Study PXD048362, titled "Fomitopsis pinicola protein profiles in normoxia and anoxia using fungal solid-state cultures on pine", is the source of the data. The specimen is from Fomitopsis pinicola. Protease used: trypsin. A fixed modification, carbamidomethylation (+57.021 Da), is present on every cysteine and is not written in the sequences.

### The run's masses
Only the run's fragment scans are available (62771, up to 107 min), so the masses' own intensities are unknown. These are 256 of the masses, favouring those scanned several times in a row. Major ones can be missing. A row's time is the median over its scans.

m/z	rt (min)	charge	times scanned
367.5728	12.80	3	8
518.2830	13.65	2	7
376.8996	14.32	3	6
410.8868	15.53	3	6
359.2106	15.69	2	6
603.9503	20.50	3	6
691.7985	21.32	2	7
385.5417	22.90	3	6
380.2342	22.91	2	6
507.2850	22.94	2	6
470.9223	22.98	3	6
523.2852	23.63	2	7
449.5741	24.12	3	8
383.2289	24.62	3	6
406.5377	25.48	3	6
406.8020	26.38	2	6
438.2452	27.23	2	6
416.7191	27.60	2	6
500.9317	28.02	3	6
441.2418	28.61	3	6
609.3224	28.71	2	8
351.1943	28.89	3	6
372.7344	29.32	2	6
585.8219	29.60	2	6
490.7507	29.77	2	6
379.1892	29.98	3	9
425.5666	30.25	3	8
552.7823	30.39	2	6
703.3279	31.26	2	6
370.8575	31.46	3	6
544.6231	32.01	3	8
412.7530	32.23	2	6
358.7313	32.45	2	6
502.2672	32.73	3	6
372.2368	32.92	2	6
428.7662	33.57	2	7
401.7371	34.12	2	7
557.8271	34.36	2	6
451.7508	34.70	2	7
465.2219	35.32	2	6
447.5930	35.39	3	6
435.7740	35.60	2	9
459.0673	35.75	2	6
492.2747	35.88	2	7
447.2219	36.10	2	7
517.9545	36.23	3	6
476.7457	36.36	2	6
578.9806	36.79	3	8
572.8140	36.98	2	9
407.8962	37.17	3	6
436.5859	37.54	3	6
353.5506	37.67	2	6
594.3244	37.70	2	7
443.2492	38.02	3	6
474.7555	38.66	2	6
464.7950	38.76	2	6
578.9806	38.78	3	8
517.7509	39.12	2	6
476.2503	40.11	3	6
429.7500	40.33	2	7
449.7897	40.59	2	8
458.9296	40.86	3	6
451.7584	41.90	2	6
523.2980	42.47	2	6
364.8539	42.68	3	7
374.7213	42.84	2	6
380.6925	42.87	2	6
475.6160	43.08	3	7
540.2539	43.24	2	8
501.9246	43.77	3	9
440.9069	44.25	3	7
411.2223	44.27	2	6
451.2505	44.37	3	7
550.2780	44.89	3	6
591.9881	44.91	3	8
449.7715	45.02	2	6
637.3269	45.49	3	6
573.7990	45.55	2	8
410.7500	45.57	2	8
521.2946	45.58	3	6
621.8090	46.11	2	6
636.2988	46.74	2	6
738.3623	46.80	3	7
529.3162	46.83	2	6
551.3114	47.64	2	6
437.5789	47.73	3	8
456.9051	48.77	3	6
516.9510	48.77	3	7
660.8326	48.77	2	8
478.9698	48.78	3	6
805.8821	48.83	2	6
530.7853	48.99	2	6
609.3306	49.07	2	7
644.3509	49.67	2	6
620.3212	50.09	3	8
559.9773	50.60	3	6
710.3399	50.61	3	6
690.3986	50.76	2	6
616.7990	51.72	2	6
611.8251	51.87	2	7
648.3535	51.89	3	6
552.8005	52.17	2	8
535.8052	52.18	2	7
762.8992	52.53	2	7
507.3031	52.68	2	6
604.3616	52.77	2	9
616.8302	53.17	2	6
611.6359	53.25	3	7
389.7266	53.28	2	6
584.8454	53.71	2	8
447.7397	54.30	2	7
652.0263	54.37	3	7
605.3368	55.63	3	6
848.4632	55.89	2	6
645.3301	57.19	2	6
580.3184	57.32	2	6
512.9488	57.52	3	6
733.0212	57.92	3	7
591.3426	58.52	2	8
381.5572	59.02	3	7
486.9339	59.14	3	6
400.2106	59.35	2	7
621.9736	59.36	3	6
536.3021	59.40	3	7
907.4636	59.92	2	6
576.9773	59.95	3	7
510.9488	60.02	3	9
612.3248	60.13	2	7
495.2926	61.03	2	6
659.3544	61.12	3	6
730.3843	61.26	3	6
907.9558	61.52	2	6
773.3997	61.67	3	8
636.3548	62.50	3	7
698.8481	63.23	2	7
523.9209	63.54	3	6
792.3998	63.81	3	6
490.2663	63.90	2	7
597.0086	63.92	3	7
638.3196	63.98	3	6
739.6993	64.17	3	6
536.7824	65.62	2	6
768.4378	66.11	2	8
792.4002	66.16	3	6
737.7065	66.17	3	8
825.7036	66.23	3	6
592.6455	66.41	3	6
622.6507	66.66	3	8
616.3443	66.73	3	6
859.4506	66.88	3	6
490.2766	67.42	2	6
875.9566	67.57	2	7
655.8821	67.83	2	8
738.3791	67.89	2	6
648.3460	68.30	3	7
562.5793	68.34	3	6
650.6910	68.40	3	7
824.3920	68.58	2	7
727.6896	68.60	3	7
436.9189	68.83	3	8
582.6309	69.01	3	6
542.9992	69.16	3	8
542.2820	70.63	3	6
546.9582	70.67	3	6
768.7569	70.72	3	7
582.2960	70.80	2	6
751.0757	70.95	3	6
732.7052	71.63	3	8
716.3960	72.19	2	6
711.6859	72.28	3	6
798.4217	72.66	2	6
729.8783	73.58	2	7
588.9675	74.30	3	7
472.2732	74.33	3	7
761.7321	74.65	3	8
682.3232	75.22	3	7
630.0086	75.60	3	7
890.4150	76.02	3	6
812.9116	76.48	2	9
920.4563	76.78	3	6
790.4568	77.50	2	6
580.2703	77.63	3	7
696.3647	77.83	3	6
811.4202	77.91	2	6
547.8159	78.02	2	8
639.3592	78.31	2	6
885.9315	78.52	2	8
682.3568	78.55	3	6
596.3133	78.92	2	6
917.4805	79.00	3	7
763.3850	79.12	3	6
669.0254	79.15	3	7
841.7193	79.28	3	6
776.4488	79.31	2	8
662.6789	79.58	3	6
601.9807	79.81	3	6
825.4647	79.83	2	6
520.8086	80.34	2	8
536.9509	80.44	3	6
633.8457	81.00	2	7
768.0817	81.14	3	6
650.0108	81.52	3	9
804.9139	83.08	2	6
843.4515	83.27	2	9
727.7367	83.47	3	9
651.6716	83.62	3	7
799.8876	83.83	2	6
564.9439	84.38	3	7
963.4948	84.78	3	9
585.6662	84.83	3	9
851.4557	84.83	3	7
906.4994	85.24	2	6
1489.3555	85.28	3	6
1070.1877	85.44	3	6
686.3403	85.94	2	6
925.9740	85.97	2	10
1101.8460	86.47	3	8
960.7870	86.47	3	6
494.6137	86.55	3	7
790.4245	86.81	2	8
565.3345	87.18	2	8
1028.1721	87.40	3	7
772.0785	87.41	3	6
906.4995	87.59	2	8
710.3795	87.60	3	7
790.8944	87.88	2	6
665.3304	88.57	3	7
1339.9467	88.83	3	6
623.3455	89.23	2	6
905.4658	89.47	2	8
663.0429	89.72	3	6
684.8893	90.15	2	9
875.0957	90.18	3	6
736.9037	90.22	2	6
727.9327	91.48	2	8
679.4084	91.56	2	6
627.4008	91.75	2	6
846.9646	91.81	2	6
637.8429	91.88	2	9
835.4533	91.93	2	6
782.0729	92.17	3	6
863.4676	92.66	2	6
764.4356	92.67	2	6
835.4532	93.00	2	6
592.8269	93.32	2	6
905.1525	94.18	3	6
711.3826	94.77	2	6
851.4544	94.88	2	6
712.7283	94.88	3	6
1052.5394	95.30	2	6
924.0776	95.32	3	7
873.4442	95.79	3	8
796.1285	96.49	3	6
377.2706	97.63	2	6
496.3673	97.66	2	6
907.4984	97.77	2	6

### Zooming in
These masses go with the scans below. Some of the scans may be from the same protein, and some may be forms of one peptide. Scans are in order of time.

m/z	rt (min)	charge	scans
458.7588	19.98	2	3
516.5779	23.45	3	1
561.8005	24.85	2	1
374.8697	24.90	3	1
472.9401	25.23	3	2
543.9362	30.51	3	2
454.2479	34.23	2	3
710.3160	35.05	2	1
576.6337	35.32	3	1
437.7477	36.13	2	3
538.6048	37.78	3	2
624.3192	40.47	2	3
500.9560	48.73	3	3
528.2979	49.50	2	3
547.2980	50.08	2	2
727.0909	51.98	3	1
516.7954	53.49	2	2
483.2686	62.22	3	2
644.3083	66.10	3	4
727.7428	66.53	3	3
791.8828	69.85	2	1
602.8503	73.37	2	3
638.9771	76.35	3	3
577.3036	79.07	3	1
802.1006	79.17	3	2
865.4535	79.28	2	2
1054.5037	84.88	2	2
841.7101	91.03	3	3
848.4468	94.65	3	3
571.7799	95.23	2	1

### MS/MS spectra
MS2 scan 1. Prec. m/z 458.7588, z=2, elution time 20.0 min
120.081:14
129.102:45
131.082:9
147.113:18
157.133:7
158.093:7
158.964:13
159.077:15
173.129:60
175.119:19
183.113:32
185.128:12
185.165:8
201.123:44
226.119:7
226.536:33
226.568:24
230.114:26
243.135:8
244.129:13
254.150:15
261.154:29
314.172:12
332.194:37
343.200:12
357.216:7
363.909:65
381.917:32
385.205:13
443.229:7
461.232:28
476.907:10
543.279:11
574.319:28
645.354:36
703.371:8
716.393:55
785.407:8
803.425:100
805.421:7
Call: ISAALEANK - 0.99
Protein: 5-methyltetrahydropteroyltriglutamate--homocysteine S-methyltransferase (FOMPIDRAFT_1022298, S8EFF6, Fomitopsis schrenkii)
Assigned peaks: y1-H2O = 129.102 | int(SA-CO) = 131.082 | y1 = 147.113 | int(AL-CO) = 157.133 | int(SA) = 159.077 | a2 = 173.129 | b2-H2O = 183.113 | int(AL) = 185.128 | b2 = 201.123 | int(SAA) = 230.114 | int(LE) = 243.135 | y2-NH3 = 244.129 | b3-H2O = 254.150 | y2 = 261.154 | y6-H2O^2 = 314.172 | y3 = 332.194 | b4 = 343.200 | int(AALE) = 385.205 | y4-H2O = 443.229 | y4 = 461.232 | y5 = 574.319 | y6 = 645.354 | y7 = 716.393 | y8-H2O = 785.407 | y8 = 803.425

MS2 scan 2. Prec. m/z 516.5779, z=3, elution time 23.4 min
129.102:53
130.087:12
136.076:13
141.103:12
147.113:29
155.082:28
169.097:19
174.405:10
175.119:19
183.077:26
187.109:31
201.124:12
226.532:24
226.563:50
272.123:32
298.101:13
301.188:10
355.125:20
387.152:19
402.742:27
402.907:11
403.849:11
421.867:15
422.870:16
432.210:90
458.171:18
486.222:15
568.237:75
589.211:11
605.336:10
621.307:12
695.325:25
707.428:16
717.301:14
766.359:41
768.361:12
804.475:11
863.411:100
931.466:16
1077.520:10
Call: QADGVDVPACEMKK - 0.90
Protein: 5-methyltetrahydropteroyltriglutamate--homocysteine S-methyltransferase (FOMPIDRAFT_1022298, S8EFF6, Fomitopsis schrenkii)
Assigned peaks: y1-H2O = 129.102 | y1-NH3 = 130.087 | int(PA-CO) = 141.103 | y1 = 147.113 | int(PA) = 169.097 | b2-NH3 = 183.077 | int(DGV) = 272.123 | b3-NH3 = 298.101 | b4-NH3 = 355.125 | int(DGVD) = 387.152 | y7^2 = 432.210 | int(PACE) = 458.171 | b6-H2O = 568.237 | int(PACEM) = 589.211 | y5 = 695.325 | y6 = 766.359 | y7 = 863.411 | y9 = 1077.520

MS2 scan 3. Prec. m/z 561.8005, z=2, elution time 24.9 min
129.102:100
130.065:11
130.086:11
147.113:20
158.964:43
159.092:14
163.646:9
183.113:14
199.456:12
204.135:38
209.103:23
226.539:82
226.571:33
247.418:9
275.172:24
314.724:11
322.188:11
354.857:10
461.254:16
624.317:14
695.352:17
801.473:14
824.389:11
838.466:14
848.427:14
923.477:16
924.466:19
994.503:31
Call: KAVEAYWAGK - 0.99
Protein: 5-methyltetrahydropteroyltriglutamate--homocysteine S-methyltransferase (FOMPIDRAFT_1022298, S8EFF6, Fomitopsis schrenkii)
Assigned peaks: y1-H2O = 129.102 | y1-NH3 = 130.086 | y1 = 147.113 | imm. W = 159.092 | b2-NH3 = 183.113 | y2 = 204.135 | y3 = 275.172 | y4 = 461.254 | y5 = 624.317 | y6 = 695.352 | y7 = 824.389 | b7 = 848.427 | y9 = 994.503

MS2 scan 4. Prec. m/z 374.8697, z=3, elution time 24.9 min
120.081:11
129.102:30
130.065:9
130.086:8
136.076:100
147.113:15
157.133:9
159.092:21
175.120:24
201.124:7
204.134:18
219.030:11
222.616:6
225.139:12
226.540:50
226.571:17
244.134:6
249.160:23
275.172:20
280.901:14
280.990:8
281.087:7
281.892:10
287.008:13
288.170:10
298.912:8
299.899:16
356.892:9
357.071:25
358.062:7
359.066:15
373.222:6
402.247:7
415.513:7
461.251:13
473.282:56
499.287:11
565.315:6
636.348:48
The same neutral mass as scan 3, in a different charge state and at about the same time. Shared peaks include that scan's y1, y2, y3 and y4.
Call: KAVEAYWAGK - 0.99
Protein: 5-methyltetrahydropteroyltriglutamate--homocysteine S-methyltransferase (FOMPIDRAFT_1022298, S8EFF6, Fomitopsis schrenkii)
Assigned peaks: y1-H2O = 129.102 | y1-NH3 = 130.086 | imm. Y = 136.076 | y1 = 147.113 | imm. W = 159.092 | y2 = 204.134 | y4-NH3^2 = 222.616 | y3 = 275.172 | y4 = 461.251 | b5 = 499.287

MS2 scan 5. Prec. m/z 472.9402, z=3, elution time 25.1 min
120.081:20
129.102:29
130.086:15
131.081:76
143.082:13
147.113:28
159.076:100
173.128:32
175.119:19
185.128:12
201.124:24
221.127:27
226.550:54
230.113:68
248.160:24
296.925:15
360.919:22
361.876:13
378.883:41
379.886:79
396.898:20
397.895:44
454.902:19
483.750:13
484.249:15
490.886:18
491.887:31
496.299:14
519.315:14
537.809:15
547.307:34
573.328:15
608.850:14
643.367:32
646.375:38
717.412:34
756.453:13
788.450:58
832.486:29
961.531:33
Relative to scan 1, the neutral mass is about 500.30 Da heavier. The peaks in common include scan 1's b2 and y1. Moved by the same mass: scan 1's y3 to 832.486 (y8 here), y4 to 961.531 (y9 here).
Call: ISAALEANKASITK - 0.99
Protein: 5-methyltetrahydropteroyltriglutamate--homocysteine S-methyltransferase (FOMPIDRAFT_1022298, S8EFF6, Fomitopsis schrenkii)
Assigned peaks: y1-H2O = 129.102 | y1-NH3 = 130.086 | y1 = 147.113 | a2 = 173.128 | b2 = 201.124 | int(SAA) = 230.113 | y2 = 248.160 | y5 = 519.315 | y10^2 = 537.809 | y11^2 = 573.328 | y12^2 = 608.850 | y8 = 832.486 | y9 = 961.531

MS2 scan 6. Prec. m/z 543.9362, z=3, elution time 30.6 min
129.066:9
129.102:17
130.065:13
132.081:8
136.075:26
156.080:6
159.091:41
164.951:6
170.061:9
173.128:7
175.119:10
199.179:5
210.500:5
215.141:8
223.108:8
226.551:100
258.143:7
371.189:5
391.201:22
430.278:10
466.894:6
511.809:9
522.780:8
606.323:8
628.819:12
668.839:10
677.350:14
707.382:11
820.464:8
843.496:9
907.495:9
Call: WSSYAQSLTSKPM[+15.9949]K - 0.90
Protein: 5-methyltetrahydropteroyltriglutamate--homocysteine S-methyltransferase (FOMPIDRAFT_1022298, S8EFF6, Fomitopsis schrenkii)
Assigned peaks: y1-H2O = 129.102 | imm. Y = 136.075 | imm. W = 159.091 | y3 = 391.201 | y5 = 606.323 | b12^2 = 668.839 | y6 = 707.382 | y7 = 820.464 | y8-CH4SO = 843.496 | y8 = 907.495

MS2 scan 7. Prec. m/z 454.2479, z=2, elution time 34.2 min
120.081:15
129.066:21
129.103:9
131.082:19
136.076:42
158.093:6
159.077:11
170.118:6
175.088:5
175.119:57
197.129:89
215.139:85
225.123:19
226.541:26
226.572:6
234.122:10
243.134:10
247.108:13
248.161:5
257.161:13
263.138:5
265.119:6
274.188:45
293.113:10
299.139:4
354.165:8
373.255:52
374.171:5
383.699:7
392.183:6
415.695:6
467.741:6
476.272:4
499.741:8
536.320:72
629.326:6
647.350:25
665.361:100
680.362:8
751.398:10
Call: EIEYVVR - 0.99
Protein: 5-methyltetrahydropteroyltriglutamate--homocysteine S-methyltransferase (FOMPIDRAFT_1022298, S8EFF6, Fomitopsis schrenkii)
Assigned peaks: imm. Y = 136.076 | y1-NH3 = 158.093 | y1 = 175.119 | a2 = 215.139 | b2-H2O = 225.123 | b2 = 243.134 | y2-NH3 = 257.161 | int(YV) = 263.138 | int(EY-CO) = 265.119 | y2 = 274.188 | int(EY) = 293.113 | b3-H2O = 354.165 | y3 = 373.255 | int(EYV-H2O) = 374.171 | int(EYV) = 392.183 | y4 = 536.320 | y5-H2O = 647.350 | y5 = 665.361

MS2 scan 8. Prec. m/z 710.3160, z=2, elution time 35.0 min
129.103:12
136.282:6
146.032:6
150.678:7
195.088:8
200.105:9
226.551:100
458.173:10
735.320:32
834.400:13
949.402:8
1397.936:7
Call: QADGVDVPACEMK - 0.90
Protein: 5-methyltetrahydropteroyltriglutamate--homocysteine S-methyltransferase (FOMPIDRAFT_1022298, S8EFF6, Fomitopsis schrenkii)
Assigned peaks: y1-H2O = 129.103 | b2 = 200.105 | int(PACE) = 458.173 | y6 = 735.320 | y7 = 834.400 | y8 = 949.402

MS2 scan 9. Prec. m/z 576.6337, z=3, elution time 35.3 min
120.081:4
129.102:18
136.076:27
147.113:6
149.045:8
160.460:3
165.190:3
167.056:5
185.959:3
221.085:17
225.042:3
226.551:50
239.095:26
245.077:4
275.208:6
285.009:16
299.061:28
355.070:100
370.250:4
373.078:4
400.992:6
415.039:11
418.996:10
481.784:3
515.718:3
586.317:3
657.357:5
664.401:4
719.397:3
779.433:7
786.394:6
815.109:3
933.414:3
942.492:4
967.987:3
Call: KQISEAEYDEFIKK - 0.99
Protein: 5-methyltetrahydropteroyltriglutamate--homocysteine S-methyltransferase (FOMPIDRAFT_1022298, S8EFF6, Fomitopsis schrenkii)
Assigned peaks: b2-H2O^2 = 120.081 | y1-H2O = 129.102 | imm. Y = 136.076 | y1 = 147.113 | y2 = 275.208 | b3 = 370.250 | b5 = 586.317 | b6 = 657.357 | y5 = 664.401 | y6 = 779.433 | b7 = 786.394 | y7 = 942.492

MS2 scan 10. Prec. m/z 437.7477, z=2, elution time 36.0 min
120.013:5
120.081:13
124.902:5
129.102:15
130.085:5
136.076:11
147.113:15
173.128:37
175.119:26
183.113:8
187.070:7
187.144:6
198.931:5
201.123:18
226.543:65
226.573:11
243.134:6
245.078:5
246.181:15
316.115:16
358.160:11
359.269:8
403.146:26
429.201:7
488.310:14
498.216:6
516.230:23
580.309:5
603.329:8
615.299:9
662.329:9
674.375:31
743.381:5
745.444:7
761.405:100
Call: ISADELVK - 0.99
Protein: 5-methyltetrahydropteroyltriglutamate--homocysteine S-methyltransferase (FOMPIDRAFT_1022298, S8EFF6, Fomitopsis schrenkii)
Assigned peaks: y1-H2O = 129.102 | y1-NH3 = 130.085 | y1 = 147.113 | a2 = 173.128 | b2-H2O = 183.113 | int(AD) = 187.070 | b2 = 201.123 | int(EL) = 243.134 | int(DE) = 245.078 | y2 = 246.181 | int(ADE) = 316.115 | int(DEL) = 358.160 | y3 = 359.269 | int(SADE) = 403.146 | int(ADEL) = 429.201 | y4 = 488.310 | b5-H2O = 498.216 | b5 = 516.230 | y5 = 603.329 | y6 = 674.375 | y7 = 761.405

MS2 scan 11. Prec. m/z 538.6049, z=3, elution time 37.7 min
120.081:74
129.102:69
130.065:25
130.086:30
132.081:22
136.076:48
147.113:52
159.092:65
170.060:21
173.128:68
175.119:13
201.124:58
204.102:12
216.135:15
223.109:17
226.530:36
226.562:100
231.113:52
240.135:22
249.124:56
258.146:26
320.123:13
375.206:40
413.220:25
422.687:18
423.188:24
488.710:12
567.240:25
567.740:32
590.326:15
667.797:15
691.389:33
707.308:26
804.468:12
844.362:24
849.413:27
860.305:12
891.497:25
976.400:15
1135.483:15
Against scan 6, the neutral mass is about 15.99 Da lighter. Moved by the same mass: scan 6's y3 to 375.206, y5 to 590.326, y6 to 691.389, y7 to 804.468, y8 to 891.497.
Call: WSSYAQSLTSKPMK - 0.90
Protein: 5-methyltetrahydropteroyltriglutamate--homocysteine S-methyltransferase (FOMPIDRAFT_1022298, S8EFF6, Fomitopsis schrenkii)
Assigned peaks: y1-H2O = 129.102 | y1-NH3 = 130.086 | imm. Y = 136.076 | y1 = 147.113 | imm. W = 159.092 | y3 = 375.206 | y5 = 590.326 | y6 = 691.389 | y7 = 804.468 | y8 = 891.497

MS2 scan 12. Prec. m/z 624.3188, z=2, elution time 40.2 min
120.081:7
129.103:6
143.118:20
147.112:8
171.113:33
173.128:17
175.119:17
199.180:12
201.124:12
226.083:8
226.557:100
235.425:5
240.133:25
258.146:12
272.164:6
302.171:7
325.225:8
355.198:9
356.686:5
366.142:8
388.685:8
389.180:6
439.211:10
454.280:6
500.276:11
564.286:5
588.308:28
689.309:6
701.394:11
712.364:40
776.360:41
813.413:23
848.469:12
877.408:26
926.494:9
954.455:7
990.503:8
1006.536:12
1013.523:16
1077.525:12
Call: VASITPDM[+15.9949]LER - 0.99
Protein: 5-methyltetrahydropteroyltriglutamate--homocysteine S-methyltransferase (FOMPIDRAFT_1022298, S8EFF6, Fomitopsis schrenkii)
Assigned peaks: a2 = 143.118 | b2 = 171.113 | y1 = 175.119 | b3-H2O = 240.133 | b3 = 258.146 | int(SIT) = 302.171 | y6-CH4SO^2 = 356.686 | y6^2 = 388.685 | y7^2 = 439.211 | y4 = 564.286 | y6-CH4SO = 712.364 | y6 = 776.360 | y7-CH4SO = 813.413 | y7 = 877.408 | y8-CH4SO = 926.494 | y8 = 990.503 | y9-CH4SO = 1013.523 | y9 = 1077.525

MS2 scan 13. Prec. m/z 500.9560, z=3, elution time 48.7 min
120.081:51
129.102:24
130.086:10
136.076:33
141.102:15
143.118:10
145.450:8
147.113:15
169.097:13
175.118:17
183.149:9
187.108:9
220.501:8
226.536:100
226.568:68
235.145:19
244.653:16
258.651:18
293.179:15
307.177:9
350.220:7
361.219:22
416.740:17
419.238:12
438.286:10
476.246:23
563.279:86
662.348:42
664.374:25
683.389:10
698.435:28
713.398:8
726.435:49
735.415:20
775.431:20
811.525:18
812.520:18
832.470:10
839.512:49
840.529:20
Call: YVRPPILVSDVSR - 0.70; YVRPPIIVSDVSR - 0.30
These differ only by I and L, which have the same mass.
Protein: 5-methyltetrahydropteroyltriglutamate--homocysteine S-methyltransferase (FOMPIDRAFT_1022298, S8EFF6, Fomitopsis schrenkii)
Assigned peaks (best match): imm. Y = 136.076 | int(VS-H2O) = 169.097 | y1 = 175.118 | int(VS) = 187.108 | a2 = 235.145 | b4^2 = 258.651 | b5^2 = 307.177 | y3 = 361.219 | b3 = 419.238 | y4 = 476.246 | y5 = 563.279 | y6 = 662.348 | a6 = 698.435 | b6 = 726.435 | y7 = 775.431 | b7 = 839.512

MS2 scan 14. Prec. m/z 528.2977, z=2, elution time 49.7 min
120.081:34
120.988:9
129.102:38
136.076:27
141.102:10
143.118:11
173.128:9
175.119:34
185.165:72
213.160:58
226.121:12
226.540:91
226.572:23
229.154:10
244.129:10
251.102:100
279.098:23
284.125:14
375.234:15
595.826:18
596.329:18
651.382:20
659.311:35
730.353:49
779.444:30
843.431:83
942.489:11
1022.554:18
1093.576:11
Call: IVLATYYGR - 0.99
Protein: 5-methyltetrahydropteroyltriglutamate--homocysteine S-methyltransferase (FOMPIDRAFT_1022298, S8EFF6, Fomitopsis schrenkii)
Assigned peaks: imm. Y = 136.076 | y1 = 175.119 | a2 = 185.165 | b2 = 213.160 | y5 = 659.311 | y6 = 730.353 | y7 = 843.431 | y8 = 942.489
Likely co-fragmented peptide: DYLPADKQYLVTR, 3+, precursor 527.95. Ions: b2 = 279.098 | y3 = 375.234 | y5 = 651.382 | y6 = 779.444 | y8 = 1022.554

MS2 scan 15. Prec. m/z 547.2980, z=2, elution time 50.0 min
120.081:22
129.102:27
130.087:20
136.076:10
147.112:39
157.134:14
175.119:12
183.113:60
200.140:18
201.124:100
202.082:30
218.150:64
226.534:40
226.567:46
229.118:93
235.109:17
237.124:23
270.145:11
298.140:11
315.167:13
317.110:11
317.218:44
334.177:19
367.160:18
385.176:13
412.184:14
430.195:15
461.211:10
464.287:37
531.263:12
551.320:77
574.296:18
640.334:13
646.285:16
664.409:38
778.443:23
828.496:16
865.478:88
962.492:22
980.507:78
Call: LDSNLSFVAK - 0.99
Protein: 5-methyltetrahydropteroyltriglutamate--homocysteine S-methyltransferase (FOMPIDRAFT_1022298, S8EFF6, Fomitopsis schrenkii)
Assigned peaks: imm. F = 120.081 | y1-H2O = 129.102 | y1-NH3 = 130.087 | y1 = 147.112 | y2-H2O = 200.140 | a2 = 201.124 | int(SN) = 202.082 | y2 = 218.150 | b2 = 229.118 | int(SF) = 235.109 | b3-H2O = 298.140 | int(SNL) = 315.167 | int(DSN) = 317.110 | y3 = 317.218 | int(SFV) = 334.177 | b4-H2O = 412.184 | b4 = 430.195 | y4 = 464.287 | y5 = 551.320 | y6 = 664.409 | y7 = 778.443 | y8 = 865.478 | y9-H2O = 962.492 | y9 = 980.507

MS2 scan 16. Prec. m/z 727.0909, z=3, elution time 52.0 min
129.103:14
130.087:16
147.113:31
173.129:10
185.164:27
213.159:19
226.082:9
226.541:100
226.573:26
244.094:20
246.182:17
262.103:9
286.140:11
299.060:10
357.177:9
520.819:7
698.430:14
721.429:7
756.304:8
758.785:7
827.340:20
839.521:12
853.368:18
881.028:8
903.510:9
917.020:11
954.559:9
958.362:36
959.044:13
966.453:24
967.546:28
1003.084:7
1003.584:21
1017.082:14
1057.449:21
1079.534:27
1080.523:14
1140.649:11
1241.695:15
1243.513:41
Call: YVRPPIIVSDVSRPGPVTVK - 0.45; YVRPPILVSDVSRPGPVTVK - 0.45
These differ only by I and L, which have the same mass.
Protein: 5-methyltetrahydropteroyltriglutamate--homocysteine S-methyltransferase (FOMPIDRAFT_1022298, S8EFF6, Fomitopsis schrenkii)
Assigned peaks (best match): y1-H2O = 129.103 | y1-NH3 = 130.087 | y1 = 147.113 | y2 = 246.182 | precursor-NH3^3 = 721.429 | b7 = 839.521 | y17^2 = 881.028 | b17^2 = 917.020 | b18-NH3^2 = 959.044 | b18^2 = 967.546 | b19^2 = 1017.082 | b10 = 1140.649 | y12 = 1241.695

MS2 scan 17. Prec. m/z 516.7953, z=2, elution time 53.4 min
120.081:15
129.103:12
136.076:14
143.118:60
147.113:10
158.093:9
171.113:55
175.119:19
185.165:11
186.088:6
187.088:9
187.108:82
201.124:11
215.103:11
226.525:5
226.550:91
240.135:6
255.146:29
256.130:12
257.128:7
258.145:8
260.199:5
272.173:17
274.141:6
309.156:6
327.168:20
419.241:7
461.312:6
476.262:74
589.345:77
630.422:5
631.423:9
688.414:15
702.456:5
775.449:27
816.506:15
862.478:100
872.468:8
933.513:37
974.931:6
Call: VASSVLGFPR - 0.99
Protein: 5-methyltetrahydropteroyltriglutamate--homocysteine S-methyltransferase (FOMPIDRAFT_1022298, S8EFF6, Fomitopsis schrenkii)
Assigned peaks: imm. F = 120.081 | a2 = 143.118 | y1-NH3 = 158.093 | b2 = 171.113 | y1 = 175.119 | int(SV) = 187.108 | b3-H2O = 240.135 | y2-NH3 = 255.146 | int(SSV-H2O) = 256.130 | b3 = 258.145 | y2 = 272.173 | int(SSV) = 274.141 | b4-H2O = 327.168 | y3 = 419.241 | y4 = 476.262 | y5 = 589.345 | y6 = 688.414 | y7 = 775.449 | y8 = 862.478 | y9 = 933.513

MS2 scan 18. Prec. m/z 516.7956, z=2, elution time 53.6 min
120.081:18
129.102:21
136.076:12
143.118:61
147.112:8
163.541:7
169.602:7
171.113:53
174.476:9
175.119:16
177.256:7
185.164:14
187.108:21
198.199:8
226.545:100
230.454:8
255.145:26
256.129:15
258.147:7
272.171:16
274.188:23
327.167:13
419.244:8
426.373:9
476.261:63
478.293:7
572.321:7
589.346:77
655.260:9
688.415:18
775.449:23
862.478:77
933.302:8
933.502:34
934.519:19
The same precursor as scan 17 and at about the same time. The peaks in common include scan 17's y1, y2, y3, y4, y5, y6, y7 and y8.
Call: VASSVLGFPR - 0.99
Protein: 5-methyltetrahydropteroyltriglutamate--homocysteine S-methyltransferase (FOMPIDRAFT_1022298, S8EFF6, Fomitopsis schrenkii)
Assigned peaks: imm. F = 120.081 | a2 = 143.118 | b2 = 171.113 | y1 = 175.119 | int(SV) = 187.108 | y2-NH3 = 255.145 | b3 = 258.147 | y2 = 272.171 | b4-H2O = 327.167 | y3 = 419.244 | y4 = 476.261 | y5-NH3 = 572.321 | y5 = 589.346 | y6 = 688.415 | y7 = 775.449 | y8 = 862.478

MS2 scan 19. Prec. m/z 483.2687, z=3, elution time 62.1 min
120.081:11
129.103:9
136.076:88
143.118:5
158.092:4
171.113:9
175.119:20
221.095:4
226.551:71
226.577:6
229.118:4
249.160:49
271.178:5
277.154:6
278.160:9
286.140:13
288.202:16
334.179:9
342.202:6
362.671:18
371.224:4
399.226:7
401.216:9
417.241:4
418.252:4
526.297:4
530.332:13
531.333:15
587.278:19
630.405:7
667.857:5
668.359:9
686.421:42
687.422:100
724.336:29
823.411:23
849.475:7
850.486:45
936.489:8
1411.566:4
Call: IGLDLLVHGEPER - 0.98
Protein: 5-methyltetrahydropteroyltriglutamate--homocysteine S-methyltransferase (FOMPIDRAFT_1022298, S8EFF6, Fomitopsis schrenkii)
Assigned peaks: a2 = 143.118 | y1-NH3 = 158.092 | b2 = 171.113 | y1 = 175.119 | int(GLD) = 286.140 | int(LDL) = 342.202 | y6^2 = 362.671 | b4 = 399.226 | y3 = 401.216 | y5 = 587.278 | y12^2 = 667.857 | y6 = 724.336 | y7 = 823.411 | y8 = 936.489

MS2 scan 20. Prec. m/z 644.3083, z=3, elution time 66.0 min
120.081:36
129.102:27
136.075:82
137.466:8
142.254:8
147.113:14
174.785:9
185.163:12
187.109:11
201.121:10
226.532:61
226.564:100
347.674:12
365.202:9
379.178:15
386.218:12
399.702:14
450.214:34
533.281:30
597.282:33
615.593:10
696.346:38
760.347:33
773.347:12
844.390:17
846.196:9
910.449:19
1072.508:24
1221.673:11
Call: YTGHNLSALDVYFAM[+15.9949]GR - 0.90
Protein: 5-methyltetrahydropteroyltriglutamate--homocysteine S-methyltransferase (FOMPIDRAFT_1022298, S8EFF6, Fomitopsis schrenkii)
Assigned peaks: imm. F = 120.081 | imm. Y = 136.075 | y3 = 379.178 | y4-CH4SO = 386.218 | y4 = 450.214 | y5-CH4SO = 533.281 | y5 = 597.282 | y6-CH4SO = 696.346 | y6 = 760.347 | b8 = 844.390 | y8-CH4SO = 910.449 | b10 = 1072.508

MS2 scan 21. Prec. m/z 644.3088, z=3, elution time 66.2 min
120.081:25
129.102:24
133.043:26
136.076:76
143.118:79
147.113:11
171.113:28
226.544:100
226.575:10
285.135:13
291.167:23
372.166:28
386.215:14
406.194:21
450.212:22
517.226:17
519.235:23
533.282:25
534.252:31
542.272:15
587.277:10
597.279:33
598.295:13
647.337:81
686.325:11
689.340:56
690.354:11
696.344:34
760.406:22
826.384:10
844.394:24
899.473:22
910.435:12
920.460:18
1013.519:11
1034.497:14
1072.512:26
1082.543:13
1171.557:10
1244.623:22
The same precursor as scan 20 and at about the same time. The peaks in common include that scan's b8, b10, y4 and y5.
Call: YTGHNLSALDVYFAM[+15.9949]GR - 0.90
Protein: 5-methyltetrahydropteroyltriglutamate--homocysteine S-methyltransferase (FOMPIDRAFT_1022298, S8EFF6, Fomitopsis schrenkii)
Assigned peaks: imm. F = 120.081 | imm. Y = 136.076 | y6-NH3^2 = 372.166 | y4-CH4SO = 386.215 | y4 = 450.212 | y5-CH4SO = 533.282 | y5 = 597.279 | b6 = 686.325 | y6-CH4SO = 696.344 | b8-H2O = 826.384 | b8 = 844.394 | y8-CH4SO = 910.435 | b10 = 1072.512

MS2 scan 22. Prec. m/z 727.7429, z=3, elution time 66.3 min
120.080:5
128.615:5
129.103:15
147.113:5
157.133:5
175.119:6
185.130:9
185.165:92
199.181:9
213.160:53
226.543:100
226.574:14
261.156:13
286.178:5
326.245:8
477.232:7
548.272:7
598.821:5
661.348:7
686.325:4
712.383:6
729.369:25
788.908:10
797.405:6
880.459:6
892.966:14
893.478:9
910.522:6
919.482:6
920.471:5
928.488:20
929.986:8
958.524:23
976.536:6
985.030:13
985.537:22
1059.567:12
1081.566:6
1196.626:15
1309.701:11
Call: VIIATSSSLLHTPVTLASENK - 0.99
Protein: 5-methyltetrahydropteroyltriglutamate--homocysteine S-methyltransferase (FOMPIDRAFT_1022298, S8EFF6, Fomitopsis schrenkii)
Assigned peaks: y1-H2O = 129.103 | y1 = 147.113 | int(IA-CO) = 157.133 | int(IA) = 185.130 | a2 = 185.165 | b2 = 213.160 | y2 = 261.156 | int(IAT) = 286.178 | b3 = 326.245 | y4 = 477.232 | y5 = 548.272 | y11^2 = 598.821 | y6 = 661.348 | y17^2 = 892.966 | y18-H2O^2 = 919.482 | y18^2 = 928.488 | y9 = 958.524 | y19-NH3^2 = 976.536 | y19^2 = 985.030 | y19^2 isotope = 985.537 | y10 = 1059.567 | y11 = 1196.626 | y12 = 1309.701

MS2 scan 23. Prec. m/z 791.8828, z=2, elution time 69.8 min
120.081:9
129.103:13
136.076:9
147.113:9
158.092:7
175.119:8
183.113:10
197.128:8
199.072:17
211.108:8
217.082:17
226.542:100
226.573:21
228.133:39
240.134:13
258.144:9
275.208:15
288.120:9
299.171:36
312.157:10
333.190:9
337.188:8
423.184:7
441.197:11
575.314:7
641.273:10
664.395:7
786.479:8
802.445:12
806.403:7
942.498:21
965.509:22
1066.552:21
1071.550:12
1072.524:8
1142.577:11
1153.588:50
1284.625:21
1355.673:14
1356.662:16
Relative to scan 9, this peptide measures about 145.13 Da lighter. Recurring here: that scan's y1, y2, y5 and y7. Shifted by that mass: scan 9's b5 to 441.197 (b4 here), b7 to 641.273 (b6 here).
Call: [-17.0265]-QISEAEYDEFIKK - 0.99
Protein: 5-methyltetrahydropteroyltriglutamate--homocysteine S-methyltransferase (FOMPIDRAFT_1022298, S8EFF6, Fomitopsis schrenkii)
Assigned peaks: imm. F = 120.081 | y1-H2O = 129.103 | imm. Y = 136.076 | y1 = 147.113 | a2 = 197.128 | y2 = 275.208 | int(SEA) = 288.120 | b3 = 312.157 | b4-H2O = 423.184 | b4 = 441.197 | b6 = 641.273 | y5 = 664.395 | y7 = 942.498 | y8 = 1071.550 | y9 = 1142.577
Likely co-fragmented peptide: LNAMSTYNILEASR, 2+, precursor 791.90. Ions: y1 = 175.119 | b2 = 228.133 | b3 = 299.171 | y3 = 333.190 | y5 = 575.314 | y7 = 802.445 | y8 = 965.509 | y9 = 1066.552 | y10 = 1153.588 | y11 = 1284.625

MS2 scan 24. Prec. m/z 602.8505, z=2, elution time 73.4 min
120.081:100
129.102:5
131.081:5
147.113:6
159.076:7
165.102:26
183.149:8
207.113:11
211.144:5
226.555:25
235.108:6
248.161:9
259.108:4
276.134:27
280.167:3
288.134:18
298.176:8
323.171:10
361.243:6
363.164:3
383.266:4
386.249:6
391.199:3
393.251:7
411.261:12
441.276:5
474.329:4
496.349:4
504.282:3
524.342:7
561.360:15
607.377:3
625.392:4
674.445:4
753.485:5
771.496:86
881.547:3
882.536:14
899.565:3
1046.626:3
Call: ASFQPISLLTK - 0.99
Protein: 5-methyltetrahydropteroyltriglutamate--homocysteine S-methyltransferase (FOMPIDRAFT_1022298, S8EFF6, Fomitopsis schrenkii)
Assigned peaks: imm. F = 120.081 | y1-H2O = 129.102 | a2 = 131.081 | y1 = 147.113 | b2 = 159.076 | int(PI-CO) = 183.149 | int(SF-CO) = 207.113 | int(PI) = 211.144 | int(SF) = 235.108 | y2 = 248.161 | int(FQ) = 276.134 | int(PIS-H2O) = 280.167 | b3-H2O = 288.134 | int(PIS) = 298.176 | y3 = 361.243 | int(SFQ) = 363.164 | y7^2 = 386.249 | int(PISL) = 411.261 | y8-H2O^2 = 441.276 | y4 = 474.329 | int(PISLL) = 524.342 | y5 = 561.360 | int(PISLLT) = 625.392 | y6 = 674.445 | y7-H2O = 753.485 | y7 = 771.496 | y8-H2O = 881.547 | y8-NH3 = 882.536 | y8 = 899.565 | y9 = 1046.626

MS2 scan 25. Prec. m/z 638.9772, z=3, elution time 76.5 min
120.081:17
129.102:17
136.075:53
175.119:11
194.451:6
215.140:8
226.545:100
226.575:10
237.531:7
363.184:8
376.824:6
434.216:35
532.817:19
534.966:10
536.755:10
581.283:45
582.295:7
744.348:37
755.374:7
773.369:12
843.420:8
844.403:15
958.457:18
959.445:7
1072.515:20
Relative to scan 20, this peptide measures about 15.99 Da lighter. The peaks in common include that scan's b8 and b10. Shifted by that mass: that scan's y3 to 363.184, y4 to 434.216, y5 to 581.283, y6 to 744.348.
Call: YTGHNLSALDVYFAMGR - 0.99
Protein: 5-methyltetrahydropteroyltriglutamate--homocysteine S-methyltransferase (FOMPIDRAFT_1022298, S8EFF6, Fomitopsis schrenkii)
Assigned peaks: imm. F = 120.081 | imm. Y = 136.075 | y1 = 175.119 | y3 = 363.184 | y4 = 434.216 | b10^2 = 536.755 | y5 = 581.283 | y6 = 744.348 | b7 = 773.369 | y7 = 843.420 | b8 = 844.403 | y8 = 958.457 | b10 = 1072.515

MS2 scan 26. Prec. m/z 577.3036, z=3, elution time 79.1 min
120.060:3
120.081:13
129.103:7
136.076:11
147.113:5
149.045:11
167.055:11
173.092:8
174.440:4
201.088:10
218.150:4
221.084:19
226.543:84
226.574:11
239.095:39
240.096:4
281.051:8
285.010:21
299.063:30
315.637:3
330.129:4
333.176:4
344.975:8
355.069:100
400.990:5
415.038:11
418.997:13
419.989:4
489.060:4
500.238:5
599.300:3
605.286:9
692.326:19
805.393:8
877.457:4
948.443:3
Call: AEEVAVLAAALSGSQDAK - 0.99
Protein: 5-methyltetrahydropteroyltriglutamate--homocysteine S-methyltransferase (FOMPIDRAFT_1022298, S8EFF6, Fomitopsis schrenkii)
Assigned peaks: y1-H2O = 129.103 | y1 = 147.113 | a2 = 173.092 | b2 = 201.088 | y2 = 218.150 | b3 = 330.129 | y3 = 333.176 | b5 = 500.238 | b6 = 599.300 | y6 = 605.286 | y7 = 692.326 | y8 = 805.393

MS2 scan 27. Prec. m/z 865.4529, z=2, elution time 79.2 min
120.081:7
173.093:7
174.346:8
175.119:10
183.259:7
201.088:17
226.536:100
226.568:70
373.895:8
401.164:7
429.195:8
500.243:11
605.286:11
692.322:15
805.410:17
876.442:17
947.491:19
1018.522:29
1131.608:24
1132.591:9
Same neutral mass as scan 26, in a different charge state and at about the same time. Shared peaks include scan 26's b2, b5, y6, y7 and y8.
Call: AEEVAVLAAALSGSQDAK - 0.99
Protein: 5-methyltetrahydropteroyltriglutamate--homocysteine S-methyltransferase (FOMPIDRAFT_1022298, S8EFF6, Fomitopsis schrenkii)
Assigned peaks: a2 = 173.093 | b2 = 201.088 | b4 = 429.195 | b5 = 500.243 | y6 = 605.286 | y7 = 692.322 | y8 = 805.410 | y9 = 876.442 | y10 = 947.491 | y11 = 1018.522 | y12 = 1131.608

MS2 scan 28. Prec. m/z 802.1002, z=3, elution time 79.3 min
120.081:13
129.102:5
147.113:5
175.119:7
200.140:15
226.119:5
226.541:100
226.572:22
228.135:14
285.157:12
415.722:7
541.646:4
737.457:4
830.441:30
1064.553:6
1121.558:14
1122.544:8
Call: NLGLPKFPTTTIGSFPQTSEIR - 0.90
Protein: 5-methyltetrahydropteroyltriglutamate--homocysteine S-methyltransferase (FOMPIDRAFT_1022298, S8EFF6, Fomitopsis schrenkii)
Assigned peaks: imm. F = 120.081 | y1 = 175.119 | a2 = 200.140 | int(PQ) = 226.119 | b2 = 228.135 | b3 = 285.157 | y7^2 = 415.722 | y7 = 830.441 | y9 = 1064.553 | y10 = 1121.558

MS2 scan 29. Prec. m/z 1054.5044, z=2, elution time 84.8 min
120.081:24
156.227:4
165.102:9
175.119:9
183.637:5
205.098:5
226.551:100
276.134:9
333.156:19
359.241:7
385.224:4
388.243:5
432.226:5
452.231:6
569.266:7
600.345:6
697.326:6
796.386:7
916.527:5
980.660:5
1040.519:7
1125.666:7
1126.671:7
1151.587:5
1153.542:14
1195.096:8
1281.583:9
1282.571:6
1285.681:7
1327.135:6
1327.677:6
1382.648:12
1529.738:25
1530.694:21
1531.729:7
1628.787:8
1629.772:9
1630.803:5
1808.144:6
Call: FQGFVFTQNGWVQSYGSR - 0.99
Protein: 5-methyltetrahydropteroyltriglutamate--homocysteine S-methyltransferase (FOMPIDRAFT_1022298, S8EFF6, Fomitopsis schrenkii)
Assigned peaks: imm. F = 120.081 | y1 = 175.119 | b2 = 276.134 | b3 = 333.156 | int(QGFV) = 432.226 | y5 = 569.266 | y6 = 697.326 | y7 = 796.386 | y10 = 1153.542 | y11 = 1281.583 | y12 = 1382.648 | y13 = 1529.738 | y14 = 1628.787

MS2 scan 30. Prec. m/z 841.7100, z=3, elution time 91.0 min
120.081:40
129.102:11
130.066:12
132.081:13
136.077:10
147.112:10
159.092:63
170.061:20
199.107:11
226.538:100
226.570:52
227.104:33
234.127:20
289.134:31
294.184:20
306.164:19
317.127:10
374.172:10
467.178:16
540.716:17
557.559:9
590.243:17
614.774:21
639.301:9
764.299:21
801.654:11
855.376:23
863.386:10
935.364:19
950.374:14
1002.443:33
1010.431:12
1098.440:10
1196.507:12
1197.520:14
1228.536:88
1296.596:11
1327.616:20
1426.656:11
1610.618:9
Call: WFDSNYHFVVPEFSEETDFK - 0.90
Protein: 5-methyltetrahydropteroyltriglutamate--homocysteine S-methyltransferase (FOMPIDRAFT_1022298, S8EFF6, Fomitopsis schrenkii)
Assigned peaks: imm. F = 120.081 | y1-H2O = 129.102 | imm. Y = 136.077 | y1 = 147.112 | imm. W = 159.092 | int(PE-CO) = 199.107 | int(PE) = 227.104 | y2 = 294.184 | a2 = 306.164 | int(PEF) = 374.172 | b7-NH3^2 = 467.178 | b8-NH3^2 = 540.716 | b9-NH3^2 = 590.243 | y10^2 = 614.774 | y5 = 639.301 | y7 = 855.376 | b7 = 950.374 | y8 = 1002.443 | b9 = 1196.507 | b9 isotope = 1197.520 | y10 = 1228.536 | y11 = 1327.616 | y12 = 1426.656

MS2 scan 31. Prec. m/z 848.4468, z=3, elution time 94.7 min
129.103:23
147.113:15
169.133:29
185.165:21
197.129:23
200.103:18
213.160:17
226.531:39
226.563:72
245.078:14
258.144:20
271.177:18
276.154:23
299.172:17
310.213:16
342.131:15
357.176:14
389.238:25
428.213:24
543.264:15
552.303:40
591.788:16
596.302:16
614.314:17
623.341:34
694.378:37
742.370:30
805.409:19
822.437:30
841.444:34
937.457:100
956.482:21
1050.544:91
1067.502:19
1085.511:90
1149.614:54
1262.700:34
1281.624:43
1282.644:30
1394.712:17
Call: AAGVESVQVDEPVLVLDQAAYLEK - 0.99
Protein: 5-methyltetrahydropteroyltriglutamate--homocysteine S-methyltransferase (FOMPIDRAFT_1022298, S8EFF6, Fomitopsis schrenkii)
Assigned peaks: y1-H2O = 129.103 | y1 = 147.113 | int(PV-CO) = 169.133 | int(VL-CO) = 185.165 | int(PV) = 197.129 | b3 = 200.103 | int(VL) = 213.160 | int(DE) = 245.078 | y2-H2O = 258.144 | a4 = 271.177 | y2 = 276.154 | b4 = 299.172 | int(PVL) = 310.213 | int(DEP) = 342.131 | int(LDQ) = 357.176 | y3 = 389.238 | b5 = 428.213 | y4 = 552.303 | b7-H2O = 596.302 | b7 = 614.314 | y5 = 623.341 | y6 = 694.378 | b8 = 742.370 | y7-NH3 = 805.409 | y7 = 822.437 | b9 = 841.444 | y8 = 937.457 | b10 = 956.482 | y9 = 1050.544 | b11-H2O = 1067.502 | b11 = 1085.511 | y10 = 1149.614 | y11 = 1262.700 | b13 = 1281.624 | b14 = 1394.712

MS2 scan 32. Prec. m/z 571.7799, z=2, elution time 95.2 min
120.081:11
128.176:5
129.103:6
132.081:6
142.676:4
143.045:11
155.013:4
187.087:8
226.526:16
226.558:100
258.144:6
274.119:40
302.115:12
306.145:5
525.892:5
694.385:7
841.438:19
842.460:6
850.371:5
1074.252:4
Call: DWFSFALEK - 0.90
Protein: 5-methyltetrahydropteroyltriglutamate--homocysteine S-methyltransferase (FOMPIDRAFT_1022298, S8EFF6, Fomitopsis schrenkii)
Assigned peaks: imm. F = 120.081 | y1-H2O = 129.103 | y2-H2O = 258.144 | a2 = 274.119 | b2 = 302.115 | int(SFA) = 306.145 | y6 = 694.385 | y7 = 841.438

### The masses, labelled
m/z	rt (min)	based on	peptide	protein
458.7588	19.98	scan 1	ISAALEANK	5-methyltetrahydropteroyltriglutamate--homocysteine S-methyltransferase (S8EFF6)
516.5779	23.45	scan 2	QADGVDVPACEMKK	5-methyltetrahydropteroyltriglutamate--homocysteine S-methyltransferase (S8EFF6)
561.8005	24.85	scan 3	KAVEAYWAGK	5-methyltetrahydropteroyltriglutamate--homocysteine S-methyltransferase (S8EFF6)
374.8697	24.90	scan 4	KAVEAYWAGK	5-methyltetrahydropteroyltriglutamate--homocysteine S-methyltransferase (S8EFF6)
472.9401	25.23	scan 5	ISAALEANKASITK	5-methyltetrahydropteroyltriglutamate--homocysteine S-methyltransferase (S8EFF6)
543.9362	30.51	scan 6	WSSYAQSLTSKPM[+15.9949]K	5-methyltetrahydropteroyltriglutamate--homocysteine S-methyltransferase (S8EFF6)
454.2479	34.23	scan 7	EIEYVVR	5-methyltetrahydropteroyltriglutamate--homocysteine S-methyltransferase (S8EFF6)
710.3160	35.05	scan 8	QADGVDVPACEMK	5-methyltetrahydropteroyltriglutamate--homocysteine S-methyltransferase (S8EFF6)
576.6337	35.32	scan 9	KQISEAEYDEFIKK	5-methyltetrahydropteroyltriglutamate--homocysteine S-methyltransferase (S8EFF6)
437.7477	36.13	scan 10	ISADELVK	5-methyltetrahydropteroyltriglutamate--homocysteine S-methyltransferase (S8EFF6)
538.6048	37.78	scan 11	WSSYAQSLTSKPMK	5-methyltetrahydropteroyltriglutamate--homocysteine S-methyltransferase (S8EFF6)
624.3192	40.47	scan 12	VASITPDM[+15.9949]LER	5-methyltetrahydropteroyltriglutamate--homocysteine S-methyltransferase (S8EFF6)
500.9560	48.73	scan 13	YVRPPILVSDVSR (I or L uncertain)	5-methyltetrahydropteroyltriglutamate--homocysteine S-methyltransferase (S8EFF6)
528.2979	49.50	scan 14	IVLATYYGR	5-methyltetrahydropteroyltriglutamate--homocysteine S-methyltransferase (S8EFF6)
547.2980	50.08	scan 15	LDSNLSFVAK	5-methyltetrahydropteroyltriglutamate--homocysteine S-methyltransferase (S8EFF6)
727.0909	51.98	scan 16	YVRPPIIVSDVSRPGPVTVK (I or L uncertain)	5-methyltetrahydropteroyltriglutamate--homocysteine S-methyltransferase (S8EFF6)
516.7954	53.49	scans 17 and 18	VASSVLGFPR	5-methyltetrahydropteroyltriglutamate--homocysteine S-methyltransferase (S8EFF6)
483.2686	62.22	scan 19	IGLDLLVHGEPER	5-methyltetrahydropteroyltriglutamate--homocysteine S-methyltransferase (S8EFF6)
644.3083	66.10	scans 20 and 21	YTGHNLSALDVYFAM[+15.9949]GR	5-methyltetrahydropteroyltriglutamate--homocysteine S-methyltransferase (S8EFF6)
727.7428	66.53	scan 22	VIIATSSSLLHTPVTLASENK	5-methyltetrahydropteroyltriglutamate--homocysteine S-methyltransferase (S8EFF6)
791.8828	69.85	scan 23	[-17.0265]-QISEAEYDEFIKK	5-methyltetrahydropteroyltriglutamate--homocysteine S-methyltransferase (S8EFF6)
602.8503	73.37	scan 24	ASFQPISLLTK	5-methyltetrahydropteroyltriglutamate--homocysteine S-methyltransferase (S8EFF6)
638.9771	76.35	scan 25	YTGHNLSALDVYFAMGR	5-methyltetrahydropteroyltriglutamate--homocysteine S-methyltransferase (S8EFF6)
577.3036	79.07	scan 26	AEEVAVLAAALSGSQDAK	5-methyltetrahydropteroyltriglutamate--homocysteine S-methyltransferase (S8EFF6)
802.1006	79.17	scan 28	NLGLPKFPTTTIGSFPQTSEIR	5-methyltetrahydropteroyltriglutamate--homocysteine S-methyltransferase (S8EFF6)
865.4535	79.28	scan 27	AEEVAVLAAALSGSQDAK	5-methyltetrahydropteroyltriglutamate--homocysteine S-methyltransferase (S8EFF6)
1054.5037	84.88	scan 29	FQGFVFTQNGWVQSYGSR	5-methyltetrahydropteroyltriglutamate--homocysteine S-methyltransferase (S8EFF6)
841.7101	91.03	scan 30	WFDSNYHFVVPEFSEETDFK	5-methyltetrahydropteroyltriglutamate--homocysteine S-methyltransferase (S8EFF6)
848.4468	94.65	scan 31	AAGVESVQVDEPVLVLDQAAYLEK	5-methyltetrahydropteroyltriglutamate--homocysteine S-methyltransferase (S8EFF6)
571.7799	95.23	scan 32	DWFSFALEK	5-methyltetrahydropteroyltriglutamate--homocysteine S-methyltransferase (S8EFF6)

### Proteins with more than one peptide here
- Scans 1, 2, 3, 4, 5, 6, 7, 8, 9, 10, 11, 12, 13, 14, 15, 16, 17, 18, 19, 20, 21, 22, 23, 24, 25, 26, 27, 28, 29, 30, 31 and 32: 26 peptides of 5-methyltetrahydropteroyltriglutamate--homocysteine S-methyltransferase (FOMPIDRAFT_1022298, S8EFF6, Fomitopsis schrenkii). These scans cover residues 2-11, 20-37, 83-99, 102-135, 177-187, 201-224, 240-258, 323-343, 350-390, 406-416, 430-451, 460-480, 485-497 and 508-559 of its 765 residues.